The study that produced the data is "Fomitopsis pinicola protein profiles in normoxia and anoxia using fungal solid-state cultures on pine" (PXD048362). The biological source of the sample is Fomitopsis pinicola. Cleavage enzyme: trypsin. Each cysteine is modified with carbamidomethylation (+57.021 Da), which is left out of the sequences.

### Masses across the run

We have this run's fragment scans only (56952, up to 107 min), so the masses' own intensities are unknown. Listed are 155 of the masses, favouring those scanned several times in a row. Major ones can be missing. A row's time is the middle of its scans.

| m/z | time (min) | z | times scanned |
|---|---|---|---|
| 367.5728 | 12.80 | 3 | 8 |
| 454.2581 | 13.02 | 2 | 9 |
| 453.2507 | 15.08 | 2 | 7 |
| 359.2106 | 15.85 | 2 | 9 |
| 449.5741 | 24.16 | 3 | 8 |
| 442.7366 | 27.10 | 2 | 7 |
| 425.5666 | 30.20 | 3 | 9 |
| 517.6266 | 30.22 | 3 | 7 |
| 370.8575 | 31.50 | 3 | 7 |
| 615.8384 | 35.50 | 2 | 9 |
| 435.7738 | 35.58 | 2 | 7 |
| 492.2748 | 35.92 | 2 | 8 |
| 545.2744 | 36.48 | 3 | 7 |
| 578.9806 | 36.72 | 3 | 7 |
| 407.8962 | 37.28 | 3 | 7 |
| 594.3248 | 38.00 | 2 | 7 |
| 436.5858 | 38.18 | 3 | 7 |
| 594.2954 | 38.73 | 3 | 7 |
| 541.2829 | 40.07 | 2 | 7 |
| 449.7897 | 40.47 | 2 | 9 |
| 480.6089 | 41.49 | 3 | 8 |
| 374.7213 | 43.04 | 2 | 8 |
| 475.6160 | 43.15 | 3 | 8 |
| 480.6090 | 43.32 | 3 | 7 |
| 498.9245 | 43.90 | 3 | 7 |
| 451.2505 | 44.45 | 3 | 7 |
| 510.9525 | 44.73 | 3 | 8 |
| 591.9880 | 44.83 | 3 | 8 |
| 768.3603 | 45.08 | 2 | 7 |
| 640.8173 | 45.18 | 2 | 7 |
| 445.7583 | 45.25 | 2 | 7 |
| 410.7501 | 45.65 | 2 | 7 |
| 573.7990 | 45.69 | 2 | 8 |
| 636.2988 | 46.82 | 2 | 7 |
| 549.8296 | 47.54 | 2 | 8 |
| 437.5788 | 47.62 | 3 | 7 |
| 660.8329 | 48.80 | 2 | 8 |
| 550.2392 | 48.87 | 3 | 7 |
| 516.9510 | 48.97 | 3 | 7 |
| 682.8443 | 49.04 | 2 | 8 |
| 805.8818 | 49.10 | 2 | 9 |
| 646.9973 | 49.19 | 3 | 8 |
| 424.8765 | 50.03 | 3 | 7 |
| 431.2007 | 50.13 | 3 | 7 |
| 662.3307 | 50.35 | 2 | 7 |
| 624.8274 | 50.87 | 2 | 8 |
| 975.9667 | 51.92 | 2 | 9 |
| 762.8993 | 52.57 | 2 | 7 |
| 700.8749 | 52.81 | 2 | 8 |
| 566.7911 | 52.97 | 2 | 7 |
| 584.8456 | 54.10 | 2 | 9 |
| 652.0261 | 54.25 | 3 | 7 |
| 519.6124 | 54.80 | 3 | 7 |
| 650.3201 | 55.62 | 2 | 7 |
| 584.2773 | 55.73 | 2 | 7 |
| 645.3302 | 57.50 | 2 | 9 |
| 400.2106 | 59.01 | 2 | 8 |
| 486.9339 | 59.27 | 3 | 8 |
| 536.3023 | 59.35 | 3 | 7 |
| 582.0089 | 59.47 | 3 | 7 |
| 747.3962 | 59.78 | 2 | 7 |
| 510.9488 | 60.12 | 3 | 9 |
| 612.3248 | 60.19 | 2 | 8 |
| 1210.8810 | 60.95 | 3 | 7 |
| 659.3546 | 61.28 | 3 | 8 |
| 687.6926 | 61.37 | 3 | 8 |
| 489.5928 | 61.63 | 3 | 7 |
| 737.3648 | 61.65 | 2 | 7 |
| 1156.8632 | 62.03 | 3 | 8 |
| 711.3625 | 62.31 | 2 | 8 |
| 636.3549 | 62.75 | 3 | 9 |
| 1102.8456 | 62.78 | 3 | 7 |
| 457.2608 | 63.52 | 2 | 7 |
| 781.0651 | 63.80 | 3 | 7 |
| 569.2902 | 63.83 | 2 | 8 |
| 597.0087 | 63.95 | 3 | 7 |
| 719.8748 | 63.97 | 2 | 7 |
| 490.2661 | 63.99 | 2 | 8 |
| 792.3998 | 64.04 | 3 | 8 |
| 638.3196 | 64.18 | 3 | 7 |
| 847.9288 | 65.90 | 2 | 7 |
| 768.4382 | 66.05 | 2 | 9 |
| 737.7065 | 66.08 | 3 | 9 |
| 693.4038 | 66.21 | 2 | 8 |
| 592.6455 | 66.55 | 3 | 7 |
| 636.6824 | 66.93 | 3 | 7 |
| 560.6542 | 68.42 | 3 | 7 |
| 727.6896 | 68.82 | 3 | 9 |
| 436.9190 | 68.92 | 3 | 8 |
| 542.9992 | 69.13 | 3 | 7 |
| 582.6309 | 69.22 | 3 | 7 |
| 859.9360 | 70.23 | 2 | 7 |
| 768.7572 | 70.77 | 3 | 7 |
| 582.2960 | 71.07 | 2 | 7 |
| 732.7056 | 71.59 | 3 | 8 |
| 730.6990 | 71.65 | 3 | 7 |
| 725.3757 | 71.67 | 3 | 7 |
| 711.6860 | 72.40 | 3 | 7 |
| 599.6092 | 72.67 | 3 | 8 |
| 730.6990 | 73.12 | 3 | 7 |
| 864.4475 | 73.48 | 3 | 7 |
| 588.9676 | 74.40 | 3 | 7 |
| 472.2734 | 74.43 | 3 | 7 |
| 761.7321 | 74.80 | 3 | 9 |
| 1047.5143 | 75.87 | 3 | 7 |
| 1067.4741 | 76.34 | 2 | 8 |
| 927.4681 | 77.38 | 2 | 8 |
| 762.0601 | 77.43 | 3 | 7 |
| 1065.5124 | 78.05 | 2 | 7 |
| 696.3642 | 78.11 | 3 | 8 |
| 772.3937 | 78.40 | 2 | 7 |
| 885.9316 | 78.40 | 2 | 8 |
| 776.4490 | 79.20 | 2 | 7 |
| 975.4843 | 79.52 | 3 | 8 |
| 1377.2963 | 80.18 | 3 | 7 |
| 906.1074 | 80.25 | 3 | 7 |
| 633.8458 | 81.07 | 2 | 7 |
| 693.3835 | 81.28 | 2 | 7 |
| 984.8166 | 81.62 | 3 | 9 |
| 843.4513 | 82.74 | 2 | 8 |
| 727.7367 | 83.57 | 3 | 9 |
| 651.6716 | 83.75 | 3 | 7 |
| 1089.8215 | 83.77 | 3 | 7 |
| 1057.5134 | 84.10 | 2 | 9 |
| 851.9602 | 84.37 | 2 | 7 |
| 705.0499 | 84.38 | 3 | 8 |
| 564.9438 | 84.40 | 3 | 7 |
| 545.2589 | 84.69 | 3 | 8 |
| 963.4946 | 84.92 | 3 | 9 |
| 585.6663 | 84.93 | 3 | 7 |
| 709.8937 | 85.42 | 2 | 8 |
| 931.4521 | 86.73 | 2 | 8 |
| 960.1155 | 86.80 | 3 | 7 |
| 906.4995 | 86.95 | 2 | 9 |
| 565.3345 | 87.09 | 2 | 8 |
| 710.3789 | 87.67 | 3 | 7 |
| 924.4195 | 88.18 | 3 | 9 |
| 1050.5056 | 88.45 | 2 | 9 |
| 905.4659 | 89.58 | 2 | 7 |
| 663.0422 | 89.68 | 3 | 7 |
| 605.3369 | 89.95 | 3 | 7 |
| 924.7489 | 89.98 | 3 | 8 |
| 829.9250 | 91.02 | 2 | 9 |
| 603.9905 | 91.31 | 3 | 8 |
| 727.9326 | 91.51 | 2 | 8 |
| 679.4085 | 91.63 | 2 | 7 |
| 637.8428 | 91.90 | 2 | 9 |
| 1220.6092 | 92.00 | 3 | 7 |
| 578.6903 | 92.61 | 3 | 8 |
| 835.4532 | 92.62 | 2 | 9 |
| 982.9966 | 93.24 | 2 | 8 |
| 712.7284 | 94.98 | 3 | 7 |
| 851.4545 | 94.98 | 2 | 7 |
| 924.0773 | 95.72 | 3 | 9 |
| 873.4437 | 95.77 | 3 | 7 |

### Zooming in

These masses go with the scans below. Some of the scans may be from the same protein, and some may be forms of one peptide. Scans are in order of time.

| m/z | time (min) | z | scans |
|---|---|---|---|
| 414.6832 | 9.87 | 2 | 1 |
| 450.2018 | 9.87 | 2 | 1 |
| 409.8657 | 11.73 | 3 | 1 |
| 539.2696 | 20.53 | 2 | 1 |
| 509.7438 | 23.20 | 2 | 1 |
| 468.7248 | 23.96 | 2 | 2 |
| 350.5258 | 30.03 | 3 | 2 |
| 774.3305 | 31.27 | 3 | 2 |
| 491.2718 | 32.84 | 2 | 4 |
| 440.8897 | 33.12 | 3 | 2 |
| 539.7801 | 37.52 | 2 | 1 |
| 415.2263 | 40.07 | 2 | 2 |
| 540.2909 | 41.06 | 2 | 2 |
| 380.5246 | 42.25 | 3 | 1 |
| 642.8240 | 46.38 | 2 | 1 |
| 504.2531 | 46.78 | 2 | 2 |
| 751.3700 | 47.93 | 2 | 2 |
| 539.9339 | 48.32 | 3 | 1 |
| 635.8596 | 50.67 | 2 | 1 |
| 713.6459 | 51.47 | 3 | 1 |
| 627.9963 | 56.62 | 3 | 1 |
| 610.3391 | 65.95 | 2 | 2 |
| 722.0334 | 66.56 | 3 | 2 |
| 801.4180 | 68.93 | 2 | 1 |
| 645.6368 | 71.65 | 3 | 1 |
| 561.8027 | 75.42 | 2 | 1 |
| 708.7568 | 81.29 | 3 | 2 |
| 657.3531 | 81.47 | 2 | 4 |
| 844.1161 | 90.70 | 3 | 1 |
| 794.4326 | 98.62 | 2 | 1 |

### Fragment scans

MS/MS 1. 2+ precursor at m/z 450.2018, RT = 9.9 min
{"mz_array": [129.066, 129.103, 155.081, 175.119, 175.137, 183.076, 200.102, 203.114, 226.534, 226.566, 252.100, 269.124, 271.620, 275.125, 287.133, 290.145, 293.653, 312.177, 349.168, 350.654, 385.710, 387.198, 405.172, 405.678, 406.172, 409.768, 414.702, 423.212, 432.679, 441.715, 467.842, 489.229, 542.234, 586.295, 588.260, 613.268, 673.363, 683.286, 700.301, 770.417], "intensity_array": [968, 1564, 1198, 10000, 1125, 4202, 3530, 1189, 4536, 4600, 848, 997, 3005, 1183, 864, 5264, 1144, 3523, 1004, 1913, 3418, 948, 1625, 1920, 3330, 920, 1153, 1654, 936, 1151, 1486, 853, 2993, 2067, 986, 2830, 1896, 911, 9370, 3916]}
Matched peaks:
175.119 y_1
290.145 y_2
405.172 y_3
542.234 y_4
271.620 y_4²⁺
613.268 y_5
700.301 y_6
350.654 y_6²⁺
200.102 b_2
287.133 b_3
405.678 y_7-H2O²⁺
406.172 y_7-NH3²⁺
183.076 b_2-NH3
269.124 b_3-H2O
Peptide candidates:
#1 AQSAHDDR (confidence 99%)

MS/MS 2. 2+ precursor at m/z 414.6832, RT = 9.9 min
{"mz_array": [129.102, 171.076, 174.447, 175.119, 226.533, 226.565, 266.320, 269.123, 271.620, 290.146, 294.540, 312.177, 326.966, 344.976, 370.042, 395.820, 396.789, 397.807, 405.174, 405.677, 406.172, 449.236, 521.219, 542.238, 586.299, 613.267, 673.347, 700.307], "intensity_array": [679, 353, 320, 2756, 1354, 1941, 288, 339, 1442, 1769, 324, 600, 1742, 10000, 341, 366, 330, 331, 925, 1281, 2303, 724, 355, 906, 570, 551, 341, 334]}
Relative to scan 1, the neutral mass is about 71.04 Da lighter. The peaks in common include scan 1's y_1, y_2, y_3, y_4, y_4²⁺, y_5 and y_6.
Matched peaks:
175.119 y_1
290.146 y_2
405.174 y_3
542.238 y_4
271.620 y_4²⁺
613.267 y_5
700.307 y_6
269.123 b_3-H2O
521.219 b_5-H2O
405.677 prec-H2O²⁺
406.172 prec-NH3²⁺
Peptide candidates:
#1 QSAHDDR (confidence 99%)

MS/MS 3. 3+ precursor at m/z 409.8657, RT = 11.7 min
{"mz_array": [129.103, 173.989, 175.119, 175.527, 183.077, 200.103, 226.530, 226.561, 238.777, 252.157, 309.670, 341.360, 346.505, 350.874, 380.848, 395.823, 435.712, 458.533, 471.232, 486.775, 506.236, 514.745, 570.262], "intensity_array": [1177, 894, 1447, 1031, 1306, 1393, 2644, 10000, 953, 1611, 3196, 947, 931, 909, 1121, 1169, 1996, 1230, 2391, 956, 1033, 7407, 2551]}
Compared with scan 1, the neutral mass is about 328.19 Da heavier. Shared peaks include scan 1's b_2 and y_1. Moved by the same mass, divided by the ion's charge: that scan's y_4²⁺ to 435.712 (y_7²⁺ here), y_6²⁺ to 514.745 (y_9²⁺ here).
Matched peaks:
175.119 y_1
252.157 y_4²⁺
309.670 y_5²⁺
435.712 y_7²⁺
471.232 y_8²⁺
514.745 y_9²⁺
200.103 b_2
506.236 y_9-NH3²⁺
570.262 y_10-NH3²⁺
183.077 b_2-NH3
Peptide candidates:
#1 AQSAHDDRATR (confidence 99%)

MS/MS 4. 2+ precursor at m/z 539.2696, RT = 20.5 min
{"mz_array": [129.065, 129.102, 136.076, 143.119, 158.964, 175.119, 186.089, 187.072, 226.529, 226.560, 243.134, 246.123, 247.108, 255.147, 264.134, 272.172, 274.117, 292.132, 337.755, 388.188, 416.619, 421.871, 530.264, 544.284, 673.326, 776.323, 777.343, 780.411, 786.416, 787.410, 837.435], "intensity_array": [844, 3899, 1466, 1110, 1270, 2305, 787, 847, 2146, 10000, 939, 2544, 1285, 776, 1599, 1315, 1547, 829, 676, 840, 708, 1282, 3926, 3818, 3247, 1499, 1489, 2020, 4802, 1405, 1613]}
Matched peaks:
175.119 y_1
272.172 y_2
544.284 y_5
673.326 y_6
786.416 y_7
292.132 b_2
255.147 y_2-NH3
274.117 b_2-H2O
388.188 b_3-NH3
264.134 a_2
530.264 prec-H2O²⁺
243.134 internal-LE
136.076 immonium Y
Peptide candidates:
#1 QYLENSAPR (confidence 99%)

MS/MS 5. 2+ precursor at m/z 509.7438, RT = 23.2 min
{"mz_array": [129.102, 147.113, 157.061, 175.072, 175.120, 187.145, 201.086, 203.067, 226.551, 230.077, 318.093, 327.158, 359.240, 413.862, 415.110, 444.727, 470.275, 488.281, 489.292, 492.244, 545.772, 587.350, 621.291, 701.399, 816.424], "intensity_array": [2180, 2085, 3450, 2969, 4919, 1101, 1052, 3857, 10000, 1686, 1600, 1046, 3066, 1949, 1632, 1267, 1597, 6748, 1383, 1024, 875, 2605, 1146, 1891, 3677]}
Matched peaks:
175.120 y_1
359.240 y_3
488.281 y_4
587.350 y_5
701.399 y_6
816.424 y_7
203.067 b_2
318.093 b_3
470.275 y_4-H2O
415.110 b_4-NH3
175.072 a_2
201.086 internal-EA
230.077 internal-DN
Peptide candidates:
#1 SDDNVEALR (confidence 99%)

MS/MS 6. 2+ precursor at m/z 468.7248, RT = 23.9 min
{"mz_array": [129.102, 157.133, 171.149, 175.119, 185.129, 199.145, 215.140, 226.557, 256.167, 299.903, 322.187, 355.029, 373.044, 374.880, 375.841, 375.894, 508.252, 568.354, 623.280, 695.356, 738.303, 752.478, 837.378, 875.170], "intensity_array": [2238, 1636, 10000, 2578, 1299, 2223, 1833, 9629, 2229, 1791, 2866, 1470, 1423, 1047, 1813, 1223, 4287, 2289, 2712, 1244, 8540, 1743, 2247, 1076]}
Matched peaks:
175.119 y_1
322.187 y_2
508.252 y_4
623.280 y_5
738.303 y_6
837.378 y_7
199.145 b_2
171.149 a_2
Peptide candidates:
#1 VVDDGEFR (confidence 99%)

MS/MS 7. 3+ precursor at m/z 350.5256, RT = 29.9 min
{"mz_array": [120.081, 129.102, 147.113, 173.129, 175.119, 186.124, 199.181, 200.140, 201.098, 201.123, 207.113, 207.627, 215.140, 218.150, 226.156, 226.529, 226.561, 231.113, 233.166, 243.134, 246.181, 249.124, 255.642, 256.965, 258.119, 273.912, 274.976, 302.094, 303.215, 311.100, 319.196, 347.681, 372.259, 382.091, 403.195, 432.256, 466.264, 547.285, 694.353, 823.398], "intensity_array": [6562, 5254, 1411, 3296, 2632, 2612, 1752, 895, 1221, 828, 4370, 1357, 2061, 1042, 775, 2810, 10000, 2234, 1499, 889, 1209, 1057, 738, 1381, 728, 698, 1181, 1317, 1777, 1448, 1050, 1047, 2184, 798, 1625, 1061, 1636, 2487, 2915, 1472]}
Matched peaks:
175.119 y_1
303.215 y_2
432.256 y_3
547.285 y_4
694.353 y_5
347.681 y_5²⁺
823.398 y_6
207.627 y_3-H2O²⁺
403.195 y_6-H2O²⁺
199.181 a_2
120.081 immonium F
Peptide candidates:
#1 LLEFDEKR (confidence 99%)

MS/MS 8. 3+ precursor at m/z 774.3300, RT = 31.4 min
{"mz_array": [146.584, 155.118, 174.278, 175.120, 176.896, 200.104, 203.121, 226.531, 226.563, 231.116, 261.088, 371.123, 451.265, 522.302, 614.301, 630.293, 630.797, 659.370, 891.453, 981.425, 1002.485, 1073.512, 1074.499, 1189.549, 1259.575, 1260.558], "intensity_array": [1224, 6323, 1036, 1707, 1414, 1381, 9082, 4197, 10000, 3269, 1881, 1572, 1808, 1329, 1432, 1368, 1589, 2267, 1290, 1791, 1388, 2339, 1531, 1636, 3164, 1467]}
Matched peaks:
175.120 y_1
451.265 y_3
522.302 y_4
659.370 y_5
1002.485 y_8
1073.512 y_9
1259.575 y_11
630.293 y_11²⁺
981.425 y_18²⁺
231.116 b_2
203.121 a_2
200.104 internal-AQ
261.088 internal-ME
630.797 y_11²⁺+i
Peptide candidates:
#1 VMESGDEDAQADANNDHAYLR (confidence 90%)

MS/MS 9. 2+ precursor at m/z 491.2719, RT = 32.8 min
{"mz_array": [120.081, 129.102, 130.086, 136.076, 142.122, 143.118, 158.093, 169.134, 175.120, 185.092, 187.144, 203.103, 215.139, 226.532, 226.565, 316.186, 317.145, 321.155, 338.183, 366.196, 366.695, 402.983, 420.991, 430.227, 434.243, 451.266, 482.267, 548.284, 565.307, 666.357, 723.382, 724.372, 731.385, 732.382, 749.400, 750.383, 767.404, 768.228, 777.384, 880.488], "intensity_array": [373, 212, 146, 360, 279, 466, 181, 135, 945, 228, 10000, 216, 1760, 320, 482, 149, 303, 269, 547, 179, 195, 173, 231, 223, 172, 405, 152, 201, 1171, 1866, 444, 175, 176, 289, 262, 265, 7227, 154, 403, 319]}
Matched peaks:
175.120 y_1
338.183 y_2
451.266 y_3
565.307 y_4
666.357 y_5
767.404 y_6
880.488 y_7
215.139 b_2
316.186 b_3
158.093 y_1-NH3
321.155 y_2-NH3
434.243 y_3-NH3
548.284 y_4-NH3
749.400 y_6-H2O
750.383 y_6-NH3
187.144 a_2
482.267 prec-H2O²⁺
185.092 internal-TT-H2O
203.103 internal-TT
317.145 internal-TTN
430.227 internal-LTTN
136.076 immonium Y
Peptide candidates:
#1 TLTTNLYR (confidence 99%)

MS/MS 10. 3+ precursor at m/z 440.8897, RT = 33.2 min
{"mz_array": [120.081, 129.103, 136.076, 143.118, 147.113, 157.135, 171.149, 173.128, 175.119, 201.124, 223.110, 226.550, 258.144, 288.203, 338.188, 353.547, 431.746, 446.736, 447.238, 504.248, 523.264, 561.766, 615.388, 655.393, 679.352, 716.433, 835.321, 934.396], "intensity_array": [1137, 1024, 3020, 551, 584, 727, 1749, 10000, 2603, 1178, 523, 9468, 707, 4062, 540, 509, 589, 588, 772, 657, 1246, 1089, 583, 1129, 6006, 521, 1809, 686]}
Matched peaks:
175.119 y_1
288.203 y_2
446.736 y_7²⁺
504.248 y_8²⁺
561.766 y_9²⁺
171.149 a_2
120.081 immonium F
Peptide candidates:
#1 VVDDGEFRDIR (confidence 99%)

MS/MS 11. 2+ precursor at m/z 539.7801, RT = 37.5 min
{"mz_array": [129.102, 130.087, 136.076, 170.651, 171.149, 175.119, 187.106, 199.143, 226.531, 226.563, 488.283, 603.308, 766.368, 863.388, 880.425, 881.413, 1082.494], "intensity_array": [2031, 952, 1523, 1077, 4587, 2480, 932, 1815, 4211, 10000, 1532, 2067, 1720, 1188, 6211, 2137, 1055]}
Matched peaks:
175.119 y_1
488.283 y_4
603.308 y_5
766.368 y_6
880.425 y_7
199.143 b_2
863.388 y_7-NH3
171.149 a_2
136.076 immonium Y
Peptide candidates:
#1 VVNYDELAR (confidence 99%)

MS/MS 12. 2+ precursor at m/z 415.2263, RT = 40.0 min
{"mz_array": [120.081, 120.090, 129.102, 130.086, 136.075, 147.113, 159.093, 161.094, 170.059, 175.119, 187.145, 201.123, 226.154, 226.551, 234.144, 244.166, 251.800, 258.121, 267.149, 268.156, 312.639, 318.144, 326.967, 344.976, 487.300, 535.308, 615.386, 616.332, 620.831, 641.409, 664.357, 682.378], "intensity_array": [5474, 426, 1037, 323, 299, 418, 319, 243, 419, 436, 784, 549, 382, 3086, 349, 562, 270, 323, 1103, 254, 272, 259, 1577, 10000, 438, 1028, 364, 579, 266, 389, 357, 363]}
Matched peaks:
147.113 y_1
234.144 y_2
535.308 y_5
268.156 y_5²⁺
682.378 y_6
129.102 y_1-H2O
130.086 y_1-NH3
267.149 a_2
120.081 immonium F
Peptide candidates:
#1 FFTSLSK (confidence 90%)

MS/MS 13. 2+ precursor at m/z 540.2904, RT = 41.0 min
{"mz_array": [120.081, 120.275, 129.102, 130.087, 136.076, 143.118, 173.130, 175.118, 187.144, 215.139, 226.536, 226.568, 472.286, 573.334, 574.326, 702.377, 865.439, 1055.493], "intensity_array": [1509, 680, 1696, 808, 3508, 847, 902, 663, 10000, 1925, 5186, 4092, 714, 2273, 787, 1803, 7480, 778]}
Matched peaks:
175.118 y_1
472.286 y_4
573.334 y_5
702.377 y_6
865.439 y_7
215.139 b_2
187.144 a_2
136.076 immonium Y
Peptide candidates:
#1 TIYETLSPR (confidence 99%)

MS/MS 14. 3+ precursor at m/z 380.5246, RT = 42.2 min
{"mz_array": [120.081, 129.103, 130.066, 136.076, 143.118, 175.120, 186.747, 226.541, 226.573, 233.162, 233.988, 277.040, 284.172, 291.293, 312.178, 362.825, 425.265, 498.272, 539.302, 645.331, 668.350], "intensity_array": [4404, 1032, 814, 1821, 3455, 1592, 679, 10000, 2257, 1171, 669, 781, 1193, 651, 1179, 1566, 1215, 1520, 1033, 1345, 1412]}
Matched peaks:
175.120 y_1
312.178 y_2
425.265 y_3
539.302 y_4
668.350 y_5
143.118 a_2
Peptide candidates:
#1 GIDWENIHR (confidence 99%)

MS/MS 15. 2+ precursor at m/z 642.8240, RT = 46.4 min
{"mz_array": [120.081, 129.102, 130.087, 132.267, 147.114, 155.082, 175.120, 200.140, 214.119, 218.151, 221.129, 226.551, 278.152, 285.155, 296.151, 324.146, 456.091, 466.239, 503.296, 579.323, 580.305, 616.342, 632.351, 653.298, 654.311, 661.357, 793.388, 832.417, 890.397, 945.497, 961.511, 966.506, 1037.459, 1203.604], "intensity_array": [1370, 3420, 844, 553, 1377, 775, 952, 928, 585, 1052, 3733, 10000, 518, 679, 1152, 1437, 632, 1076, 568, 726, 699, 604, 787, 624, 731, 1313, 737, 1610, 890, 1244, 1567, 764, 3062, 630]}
Matched peaks:
147.114 y_1
278.152 y_2
632.351 y_6
961.511 y_9
324.146 b_2
653.298 b_5
129.102 y_1-H2O
130.087 y_1-NH3
296.151 a_2
Peptide candidates:
#1 HWSIEPASVMK (confidence 90%)

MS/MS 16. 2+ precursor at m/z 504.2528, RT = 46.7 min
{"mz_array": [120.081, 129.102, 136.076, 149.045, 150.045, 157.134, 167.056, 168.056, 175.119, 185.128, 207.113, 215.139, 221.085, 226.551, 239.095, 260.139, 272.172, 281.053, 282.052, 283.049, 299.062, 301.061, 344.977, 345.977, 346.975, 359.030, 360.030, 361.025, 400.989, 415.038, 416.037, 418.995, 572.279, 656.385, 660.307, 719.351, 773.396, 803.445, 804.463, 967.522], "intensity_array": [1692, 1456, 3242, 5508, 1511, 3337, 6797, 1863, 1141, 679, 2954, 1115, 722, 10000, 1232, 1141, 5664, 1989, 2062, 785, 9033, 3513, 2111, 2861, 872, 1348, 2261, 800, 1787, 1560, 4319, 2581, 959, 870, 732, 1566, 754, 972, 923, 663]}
Matched peaks:
175.119 y_1
272.172 y_2
660.307 y_5
773.396 y_6
207.113 a_2
136.076 immonium Y
Peptide candidates:
#1 AYICLDPR (confidence 98%)

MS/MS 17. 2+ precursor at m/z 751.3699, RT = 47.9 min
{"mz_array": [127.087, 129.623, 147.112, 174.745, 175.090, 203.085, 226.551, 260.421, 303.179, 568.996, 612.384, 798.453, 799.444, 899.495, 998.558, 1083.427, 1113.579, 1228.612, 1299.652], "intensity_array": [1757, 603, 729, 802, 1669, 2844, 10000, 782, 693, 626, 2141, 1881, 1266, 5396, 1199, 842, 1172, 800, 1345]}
Matched peaks:
303.179 y_2
612.384 y_5
798.453 y_7
899.495 y_8
998.558 y_9
1113.579 y_10
1228.612 y_11
1299.652 y_12
203.085 b_2
175.090 a_2
Peptide candidates:
#1 AMADDVTGEPLVQR (confidence 99%)

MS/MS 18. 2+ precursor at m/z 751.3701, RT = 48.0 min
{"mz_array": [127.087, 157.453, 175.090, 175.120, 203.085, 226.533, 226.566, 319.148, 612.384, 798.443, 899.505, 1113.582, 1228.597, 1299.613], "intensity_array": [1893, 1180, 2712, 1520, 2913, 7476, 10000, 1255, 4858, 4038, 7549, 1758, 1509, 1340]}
The same precursor as scan 17 and at about the same time. Recurring here: that scan's b_2, y_5, y_7, y_8, y_10 and y_11.
Matched peaks:
175.120 y_1
612.384 y_5
798.443 y_7
899.505 y_8
1113.582 y_10
1228.597 y_11
203.085 b_2
175.090 a_2
Peptide candidates:
#1 AMADDVTGEPLVQR (confidence 99%)

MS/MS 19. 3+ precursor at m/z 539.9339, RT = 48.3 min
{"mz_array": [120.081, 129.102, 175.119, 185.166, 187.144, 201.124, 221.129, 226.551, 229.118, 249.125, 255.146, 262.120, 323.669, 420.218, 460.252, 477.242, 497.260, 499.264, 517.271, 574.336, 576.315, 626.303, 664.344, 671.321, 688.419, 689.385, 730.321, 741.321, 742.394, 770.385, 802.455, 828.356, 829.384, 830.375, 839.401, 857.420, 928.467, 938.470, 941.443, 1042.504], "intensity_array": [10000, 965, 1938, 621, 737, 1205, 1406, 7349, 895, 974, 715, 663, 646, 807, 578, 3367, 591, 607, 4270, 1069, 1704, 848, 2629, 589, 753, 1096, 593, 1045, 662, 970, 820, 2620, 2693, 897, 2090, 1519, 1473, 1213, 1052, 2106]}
Matched peaks:
175.119 y_1
497.260 y_4
626.303 y_5
741.321 y_6
828.356 y_7
941.443 y_8
1042.504 y_9
229.118 b_2
477.242 b_4
201.124 a_2
120.081 immonium F
Peptide candidates:
#1 LDTFVTLSDEQGHR (confidence 99%)

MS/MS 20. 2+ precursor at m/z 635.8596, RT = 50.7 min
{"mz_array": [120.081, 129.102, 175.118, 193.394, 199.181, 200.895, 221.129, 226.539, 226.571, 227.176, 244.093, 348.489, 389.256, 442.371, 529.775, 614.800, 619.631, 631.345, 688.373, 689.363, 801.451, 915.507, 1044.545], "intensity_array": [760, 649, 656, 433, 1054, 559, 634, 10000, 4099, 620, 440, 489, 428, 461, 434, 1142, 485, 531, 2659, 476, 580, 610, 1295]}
Matched peaks:
175.118 y_1
631.345 y_7
688.373 y_8
801.451 y_9
915.507 y_10
1044.545 y_11
227.176 b_2
199.181 a_2
Peptide candidates:
#1 ILENIGGAGASLR (confidence 99%)

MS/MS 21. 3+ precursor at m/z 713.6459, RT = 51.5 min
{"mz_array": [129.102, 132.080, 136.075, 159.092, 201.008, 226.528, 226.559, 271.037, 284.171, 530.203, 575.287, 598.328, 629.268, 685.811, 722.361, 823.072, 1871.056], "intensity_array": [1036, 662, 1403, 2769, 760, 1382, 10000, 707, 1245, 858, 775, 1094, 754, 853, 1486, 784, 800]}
Matched peaks:
284.171 y_2
575.287 y_4
722.361 y_5
530.203 b_4
629.268 b_5
129.102 y_1-H2O
136.075 immonium Y
159.092 immonium W
Peptide candidates:
#1 NDYHVNETEEWFYQHK (confidence 90%)

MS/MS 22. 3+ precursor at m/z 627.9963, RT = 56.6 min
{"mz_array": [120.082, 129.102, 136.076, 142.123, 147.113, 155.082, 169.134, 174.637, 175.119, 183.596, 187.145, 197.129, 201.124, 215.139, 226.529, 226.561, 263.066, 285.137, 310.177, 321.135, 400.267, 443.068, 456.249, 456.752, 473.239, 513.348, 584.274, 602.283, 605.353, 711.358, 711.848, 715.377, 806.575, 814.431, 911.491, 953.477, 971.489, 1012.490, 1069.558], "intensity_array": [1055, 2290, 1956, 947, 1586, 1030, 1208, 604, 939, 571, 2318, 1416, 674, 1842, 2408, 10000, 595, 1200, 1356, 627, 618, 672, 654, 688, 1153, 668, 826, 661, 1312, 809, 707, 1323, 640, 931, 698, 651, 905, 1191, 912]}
Matched peaks:
147.113 y_1
310.177 y_2
473.239 y_3
602.283 y_4
715.377 y_5
814.431 y_6
911.491 y_7
456.249 y_7²⁺
1069.558 y_9
711.358 y_12²⁺
215.139 b_2
971.489 b_9
129.102 y_1-H2O
584.274 y_4-H2O
197.129 b_2-H2O
953.477 b_9-H2O
187.145 a_2
155.082 internal-GP
201.124 internal-TV
285.137 internal-FH
120.082 immonium F
136.076 immonium Y
456.752 y_7²⁺+i
Peptide candidates:
#1 LTVFHSQTGPVIEYYK (confidence 99%)

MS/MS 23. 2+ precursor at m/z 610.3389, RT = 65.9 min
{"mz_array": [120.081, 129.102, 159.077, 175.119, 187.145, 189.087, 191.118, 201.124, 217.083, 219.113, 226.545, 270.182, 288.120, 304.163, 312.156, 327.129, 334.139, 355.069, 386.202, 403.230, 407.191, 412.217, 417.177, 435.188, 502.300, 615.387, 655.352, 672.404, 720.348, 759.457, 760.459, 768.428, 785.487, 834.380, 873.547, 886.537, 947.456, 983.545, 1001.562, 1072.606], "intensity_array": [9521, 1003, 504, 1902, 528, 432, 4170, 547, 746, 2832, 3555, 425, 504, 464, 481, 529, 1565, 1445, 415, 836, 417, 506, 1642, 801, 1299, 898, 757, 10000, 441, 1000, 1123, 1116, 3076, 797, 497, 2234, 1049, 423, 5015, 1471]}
Matched peaks:
175.119 y_1
304.163 y_2
403.230 y_3
502.300 y_4
615.387 y_5
672.404 y_6
785.487 y_7
886.537 y_8
1001.562 y_9
1072.606 y_10
219.113 b_2
334.139 b_3
435.188 b_4
386.202 y_3-NH3
983.545 y_9-H2O
417.177 b_4-H2O
191.118 a_2
407.191 a_4
189.087 internal-N(deam)T-CO
217.083 internal-N(deam)T
270.182 internal-GLV
288.120 internal-AN(deam)T
120.081 immonium F
Peptide candidates:
#1 FAN(deam)TIGLVVER (confidence 99%)

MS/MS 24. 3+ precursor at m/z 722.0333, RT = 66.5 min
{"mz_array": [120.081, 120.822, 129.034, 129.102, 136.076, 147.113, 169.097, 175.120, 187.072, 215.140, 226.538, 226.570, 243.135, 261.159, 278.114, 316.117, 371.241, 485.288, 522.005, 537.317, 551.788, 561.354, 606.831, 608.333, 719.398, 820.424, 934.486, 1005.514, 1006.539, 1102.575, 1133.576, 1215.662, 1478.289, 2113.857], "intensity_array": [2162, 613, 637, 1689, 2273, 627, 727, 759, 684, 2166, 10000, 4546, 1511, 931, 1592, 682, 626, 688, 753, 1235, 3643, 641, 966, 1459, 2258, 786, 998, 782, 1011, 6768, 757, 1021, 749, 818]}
Matched peaks:
175.120 y_1
371.241 y_3
485.288 y_4
719.398 y_6
934.486 y_8
1005.514 y_9
1102.575 y_10
551.788 y_10²⁺
1215.662 y_11
608.333 y_11²⁺
243.135 b_2
215.140 a_2
169.097 internal-PA
187.072 internal-EG
261.159 internal-FL
316.117 internal-EEG
120.081 immonium F
Peptide candidates:
#1 IEEGEMFLLPANTPHNPVR (confidence 99%)

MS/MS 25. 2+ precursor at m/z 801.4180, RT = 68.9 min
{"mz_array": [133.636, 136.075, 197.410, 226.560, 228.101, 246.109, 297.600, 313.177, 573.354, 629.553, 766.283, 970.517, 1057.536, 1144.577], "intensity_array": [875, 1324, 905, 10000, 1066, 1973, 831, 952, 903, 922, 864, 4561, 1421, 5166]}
Matched peaks:
573.354 y_4
970.517 y_9
1057.536 y_10
1144.577 y_11
246.109 b_3
228.101 b_3-H2O
Peptide candidates:
#1 SASLVSSPGGADWIVR (confidence 90%)

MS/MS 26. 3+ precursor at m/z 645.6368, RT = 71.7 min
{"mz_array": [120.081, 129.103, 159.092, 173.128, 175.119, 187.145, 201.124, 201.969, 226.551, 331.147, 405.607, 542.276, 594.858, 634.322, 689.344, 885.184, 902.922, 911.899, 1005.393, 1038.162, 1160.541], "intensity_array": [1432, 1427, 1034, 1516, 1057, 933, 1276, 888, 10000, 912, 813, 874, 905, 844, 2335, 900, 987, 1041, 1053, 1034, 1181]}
Matched peaks:
175.119 y_1
542.276 y_4
689.344 y_5
1160.541 y_9
201.124 b_2
173.128 a_2
120.081 immonium F
Peptide candidates:
#1 ISMEGEKDDLQFYFGR (confidence 90%)

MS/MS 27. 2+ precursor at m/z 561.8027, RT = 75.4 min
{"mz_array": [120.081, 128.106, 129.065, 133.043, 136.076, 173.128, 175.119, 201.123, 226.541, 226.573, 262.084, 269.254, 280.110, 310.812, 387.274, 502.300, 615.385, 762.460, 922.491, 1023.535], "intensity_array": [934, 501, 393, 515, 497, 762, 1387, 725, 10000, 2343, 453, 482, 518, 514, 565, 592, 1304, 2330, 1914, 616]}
Matched peaks:
175.119 y_1
387.274 y_3
502.300 y_4
615.385 y_5
762.460 y_6
922.491 y_7
1023.535 y_8
201.123 b_2
173.128 a_2
120.081 immonium F
133.043 immonium C(cam)
Peptide candidates:
#1 VTCFLDLVR (confidence 99%)

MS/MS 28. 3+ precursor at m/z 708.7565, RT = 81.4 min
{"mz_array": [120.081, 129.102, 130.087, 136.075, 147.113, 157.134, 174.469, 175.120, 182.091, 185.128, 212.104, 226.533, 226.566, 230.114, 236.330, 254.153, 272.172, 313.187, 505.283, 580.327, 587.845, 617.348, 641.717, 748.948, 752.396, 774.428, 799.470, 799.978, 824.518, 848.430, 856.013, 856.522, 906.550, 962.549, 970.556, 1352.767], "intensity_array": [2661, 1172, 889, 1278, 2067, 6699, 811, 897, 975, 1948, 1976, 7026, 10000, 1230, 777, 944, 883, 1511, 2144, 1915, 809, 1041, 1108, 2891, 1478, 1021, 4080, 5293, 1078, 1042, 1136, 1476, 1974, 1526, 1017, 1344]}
Matched peaks:
147.113 y_1
824.518 y_8
748.948 y_14²⁺
799.470 y_15²⁺
856.013 y_16²⁺
906.550 y_17²⁺
970.556 y_18²⁺
185.128 b_2
313.187 b_3
129.102 y_1-H2O
130.087 y_1-NH3
157.134 a_2
212.104 internal-TGA-H2O
230.114 internal-TGA
120.081 immonium F
799.978 y_15²⁺+i
856.522 y_16²⁺+i
Peptide candidates:
#1 AIQTLTGALFQRPPLISAVK (confidence 90%)

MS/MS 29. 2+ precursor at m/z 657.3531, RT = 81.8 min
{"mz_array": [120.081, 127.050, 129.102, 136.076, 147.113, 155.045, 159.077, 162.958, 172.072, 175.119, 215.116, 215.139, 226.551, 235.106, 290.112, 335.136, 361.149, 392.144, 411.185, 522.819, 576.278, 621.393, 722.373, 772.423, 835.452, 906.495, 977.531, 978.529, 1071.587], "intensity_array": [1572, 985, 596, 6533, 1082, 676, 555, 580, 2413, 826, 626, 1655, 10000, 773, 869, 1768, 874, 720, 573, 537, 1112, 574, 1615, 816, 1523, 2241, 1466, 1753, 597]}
Matched peaks: none
Peptide candidates: no confident match
A peptide near this m/z would explain some peaks: GNYAALFEDLAK, 2+, precursor 656.33. Ions: y_1 147.113, b_2 172.072, b_3 335.136, y_6 722.373, y_7 835.452, y_8 906.495, y_9 977.531

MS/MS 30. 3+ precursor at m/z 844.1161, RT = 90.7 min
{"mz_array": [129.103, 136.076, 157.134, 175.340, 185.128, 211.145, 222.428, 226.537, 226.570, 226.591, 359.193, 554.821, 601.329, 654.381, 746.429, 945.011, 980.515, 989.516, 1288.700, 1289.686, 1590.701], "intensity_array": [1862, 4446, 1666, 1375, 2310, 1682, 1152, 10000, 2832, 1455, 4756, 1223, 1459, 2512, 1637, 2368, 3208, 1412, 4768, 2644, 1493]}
Matched peaks: none
Peptide candidates: no confident match

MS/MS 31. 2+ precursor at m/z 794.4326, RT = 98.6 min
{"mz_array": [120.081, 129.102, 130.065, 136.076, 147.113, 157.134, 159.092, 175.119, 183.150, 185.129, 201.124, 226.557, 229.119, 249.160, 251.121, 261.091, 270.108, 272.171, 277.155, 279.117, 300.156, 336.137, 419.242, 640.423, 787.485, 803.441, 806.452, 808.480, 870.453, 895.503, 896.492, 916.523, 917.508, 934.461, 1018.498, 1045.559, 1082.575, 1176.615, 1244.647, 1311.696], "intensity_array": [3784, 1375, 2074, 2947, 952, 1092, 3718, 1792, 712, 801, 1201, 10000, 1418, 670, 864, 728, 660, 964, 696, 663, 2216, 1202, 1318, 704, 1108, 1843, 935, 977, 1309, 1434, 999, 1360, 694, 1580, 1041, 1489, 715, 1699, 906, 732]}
Matched peaks:
175.119 y_1
808.480 y_6
1311.696 y_10
277.155 b_2
249.160 a_2
120.081 immonium F
136.076 immonium Y
Peptide candidates:
#1 IYFENLYFPLLR (confidence 30%)

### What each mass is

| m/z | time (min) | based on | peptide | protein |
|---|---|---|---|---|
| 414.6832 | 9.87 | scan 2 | QSAHDDR | Uncharacterized protein (S8FMG0) |
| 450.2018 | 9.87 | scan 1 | AQSAHDDR | Uncharacterized protein (S8FMG0) |
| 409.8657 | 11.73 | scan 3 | AQSAHDDRATR | Uncharacterized protein (S8FMG0) |
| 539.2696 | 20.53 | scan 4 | QYLENSAPR | glutamine--tRNA ligase (S8FQS4) |
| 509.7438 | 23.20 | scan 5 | SDDNVEALR | ADK1 |
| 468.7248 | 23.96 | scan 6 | VVDDGEFR | BNA1 |
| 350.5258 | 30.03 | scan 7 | LLEFDEKR | H/ACA ribonucleoprotein complex subunit CBF5 (S8EGJ8) |
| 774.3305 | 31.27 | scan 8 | VMESGDEDAQADANNDHAYLR | Uncharacterized protein (S8FMG0) |
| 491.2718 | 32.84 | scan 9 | TLTTNLYR | Uncharacterized protein (S8FMG0) |
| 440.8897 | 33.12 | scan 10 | VVDDGEFRDIR | BNA1 |
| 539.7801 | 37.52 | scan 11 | VVNYDELAR | Glycosyltransferase family 32 protein (S8DRG0) |
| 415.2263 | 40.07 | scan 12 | FFTSLSK | Uncharacterized protein (S8FKN9) |
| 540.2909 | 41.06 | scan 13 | TIYETLSPR | Uncharacterized protein (S8FKN9) |
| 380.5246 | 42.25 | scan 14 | GIDWENIHR | non-specific serine/threonine protein kinase (S8F7V8) |
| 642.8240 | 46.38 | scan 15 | HWSIEPASVMK | Uncharacterized protein (S8FMG0) |
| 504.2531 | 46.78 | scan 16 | AYICLDPR | Uncharacterized protein (S8FKN9) |
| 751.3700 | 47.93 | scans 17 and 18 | AMADDVTGEPLVQR | ADK1 |
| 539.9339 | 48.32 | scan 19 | LDTFVTLSDEQGHR | Uncharacterized protein (S8FKN9) |
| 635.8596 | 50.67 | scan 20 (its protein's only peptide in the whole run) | ILENIGGAGASLR | MTHFR SAM-binding regulatory domain-containing protein (S8F566) (rests on one peptide) |
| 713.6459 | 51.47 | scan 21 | NDYHVNETEEWFYQHK | BNA1 |
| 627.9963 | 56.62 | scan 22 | LTVFHSQTGPVIEYYK | ADK1 |
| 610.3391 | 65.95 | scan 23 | FAN(deam)TIGLVVER | BNA1 |
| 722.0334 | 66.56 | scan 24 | IEEGEMFLLPANTPHNPVR | BNA1 |
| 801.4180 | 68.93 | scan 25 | SASLVSSPGGADWIVR | non-specific serine/threonine protein kinase (S8F7V8) |
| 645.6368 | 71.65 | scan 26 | ISMEGEKDDLQFYFGR | Uncharacterized protein (S8FKN9) |
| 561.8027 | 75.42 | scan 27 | VTCFLDLVR | Uncharacterized protein (S8FKN9) |
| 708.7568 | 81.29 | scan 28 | AIQTLTGALFQRPPLISAVK | H/ACA ribonucleoprotein complex subunit CBF5 (S8EGJ8) |
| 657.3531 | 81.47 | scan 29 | unknown | - |
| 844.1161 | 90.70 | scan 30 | unknown | - |
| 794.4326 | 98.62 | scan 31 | IYFENLYFPLLR (only a guess) | non-specific serine/threonine protein kinase (S8F7V8), if the peptide is right |

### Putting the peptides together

- Scans 1, 2, 3, 8, 9 and 15: 6 peptides of Uncharacterized protein (FOMPIDRAFT_40340, S8FMG0, Fomitopsis schrenkii). These scans cover residues 2-9, 51-61, 99-109 and 183-203 of its 217 residues.
- Scans 5, 17, 18 and 22: 3 peptides of Adenylate kinase (ADK1, S8EQC0, Fomitopsis schrenkii). These scans cover residues 188-210 and 213-228 of its 260 residues.
- Scans 6, 10, 21, 23 and 24: 5 peptides of 3-hydroxyanthranilate 3,4-dioxygenase (BNA1, A0A165KIF0, Daedalea quercina). These scans cover residues 47-62 and 69-109 of its 174 residues.
- Scans 7 and 28: 2 peptides of H/ACA ribonucleoprotein complex subunit CBF5 (FOMPIDRAFT_1046070, S8EGJ8, Fomitopsis schrenkii). These scans cover residues 157-176 and 189-196 of its 518 residues.
- Scans 12, 13, 16, 19, 26 and 27: 6 peptides of Uncharacterized protein (FOMPIDRAFT_1051110, S8FKN9, Fomitopsis schrenkii). These scans cover residues 467-475, 775-781, 911-924, 930-938, 972-979 and 1003-1018 of its 1380 residues.
- Scans 14 and 25: 2 peptides of non-specific serine/threonine protein kinase (FOMPIDRAFT_66736, S8F7V8, Fomitopsis schrenkii). These scans cover residues 398-413 and 704-712 of its 826 residues. Scan 31 may belong here too.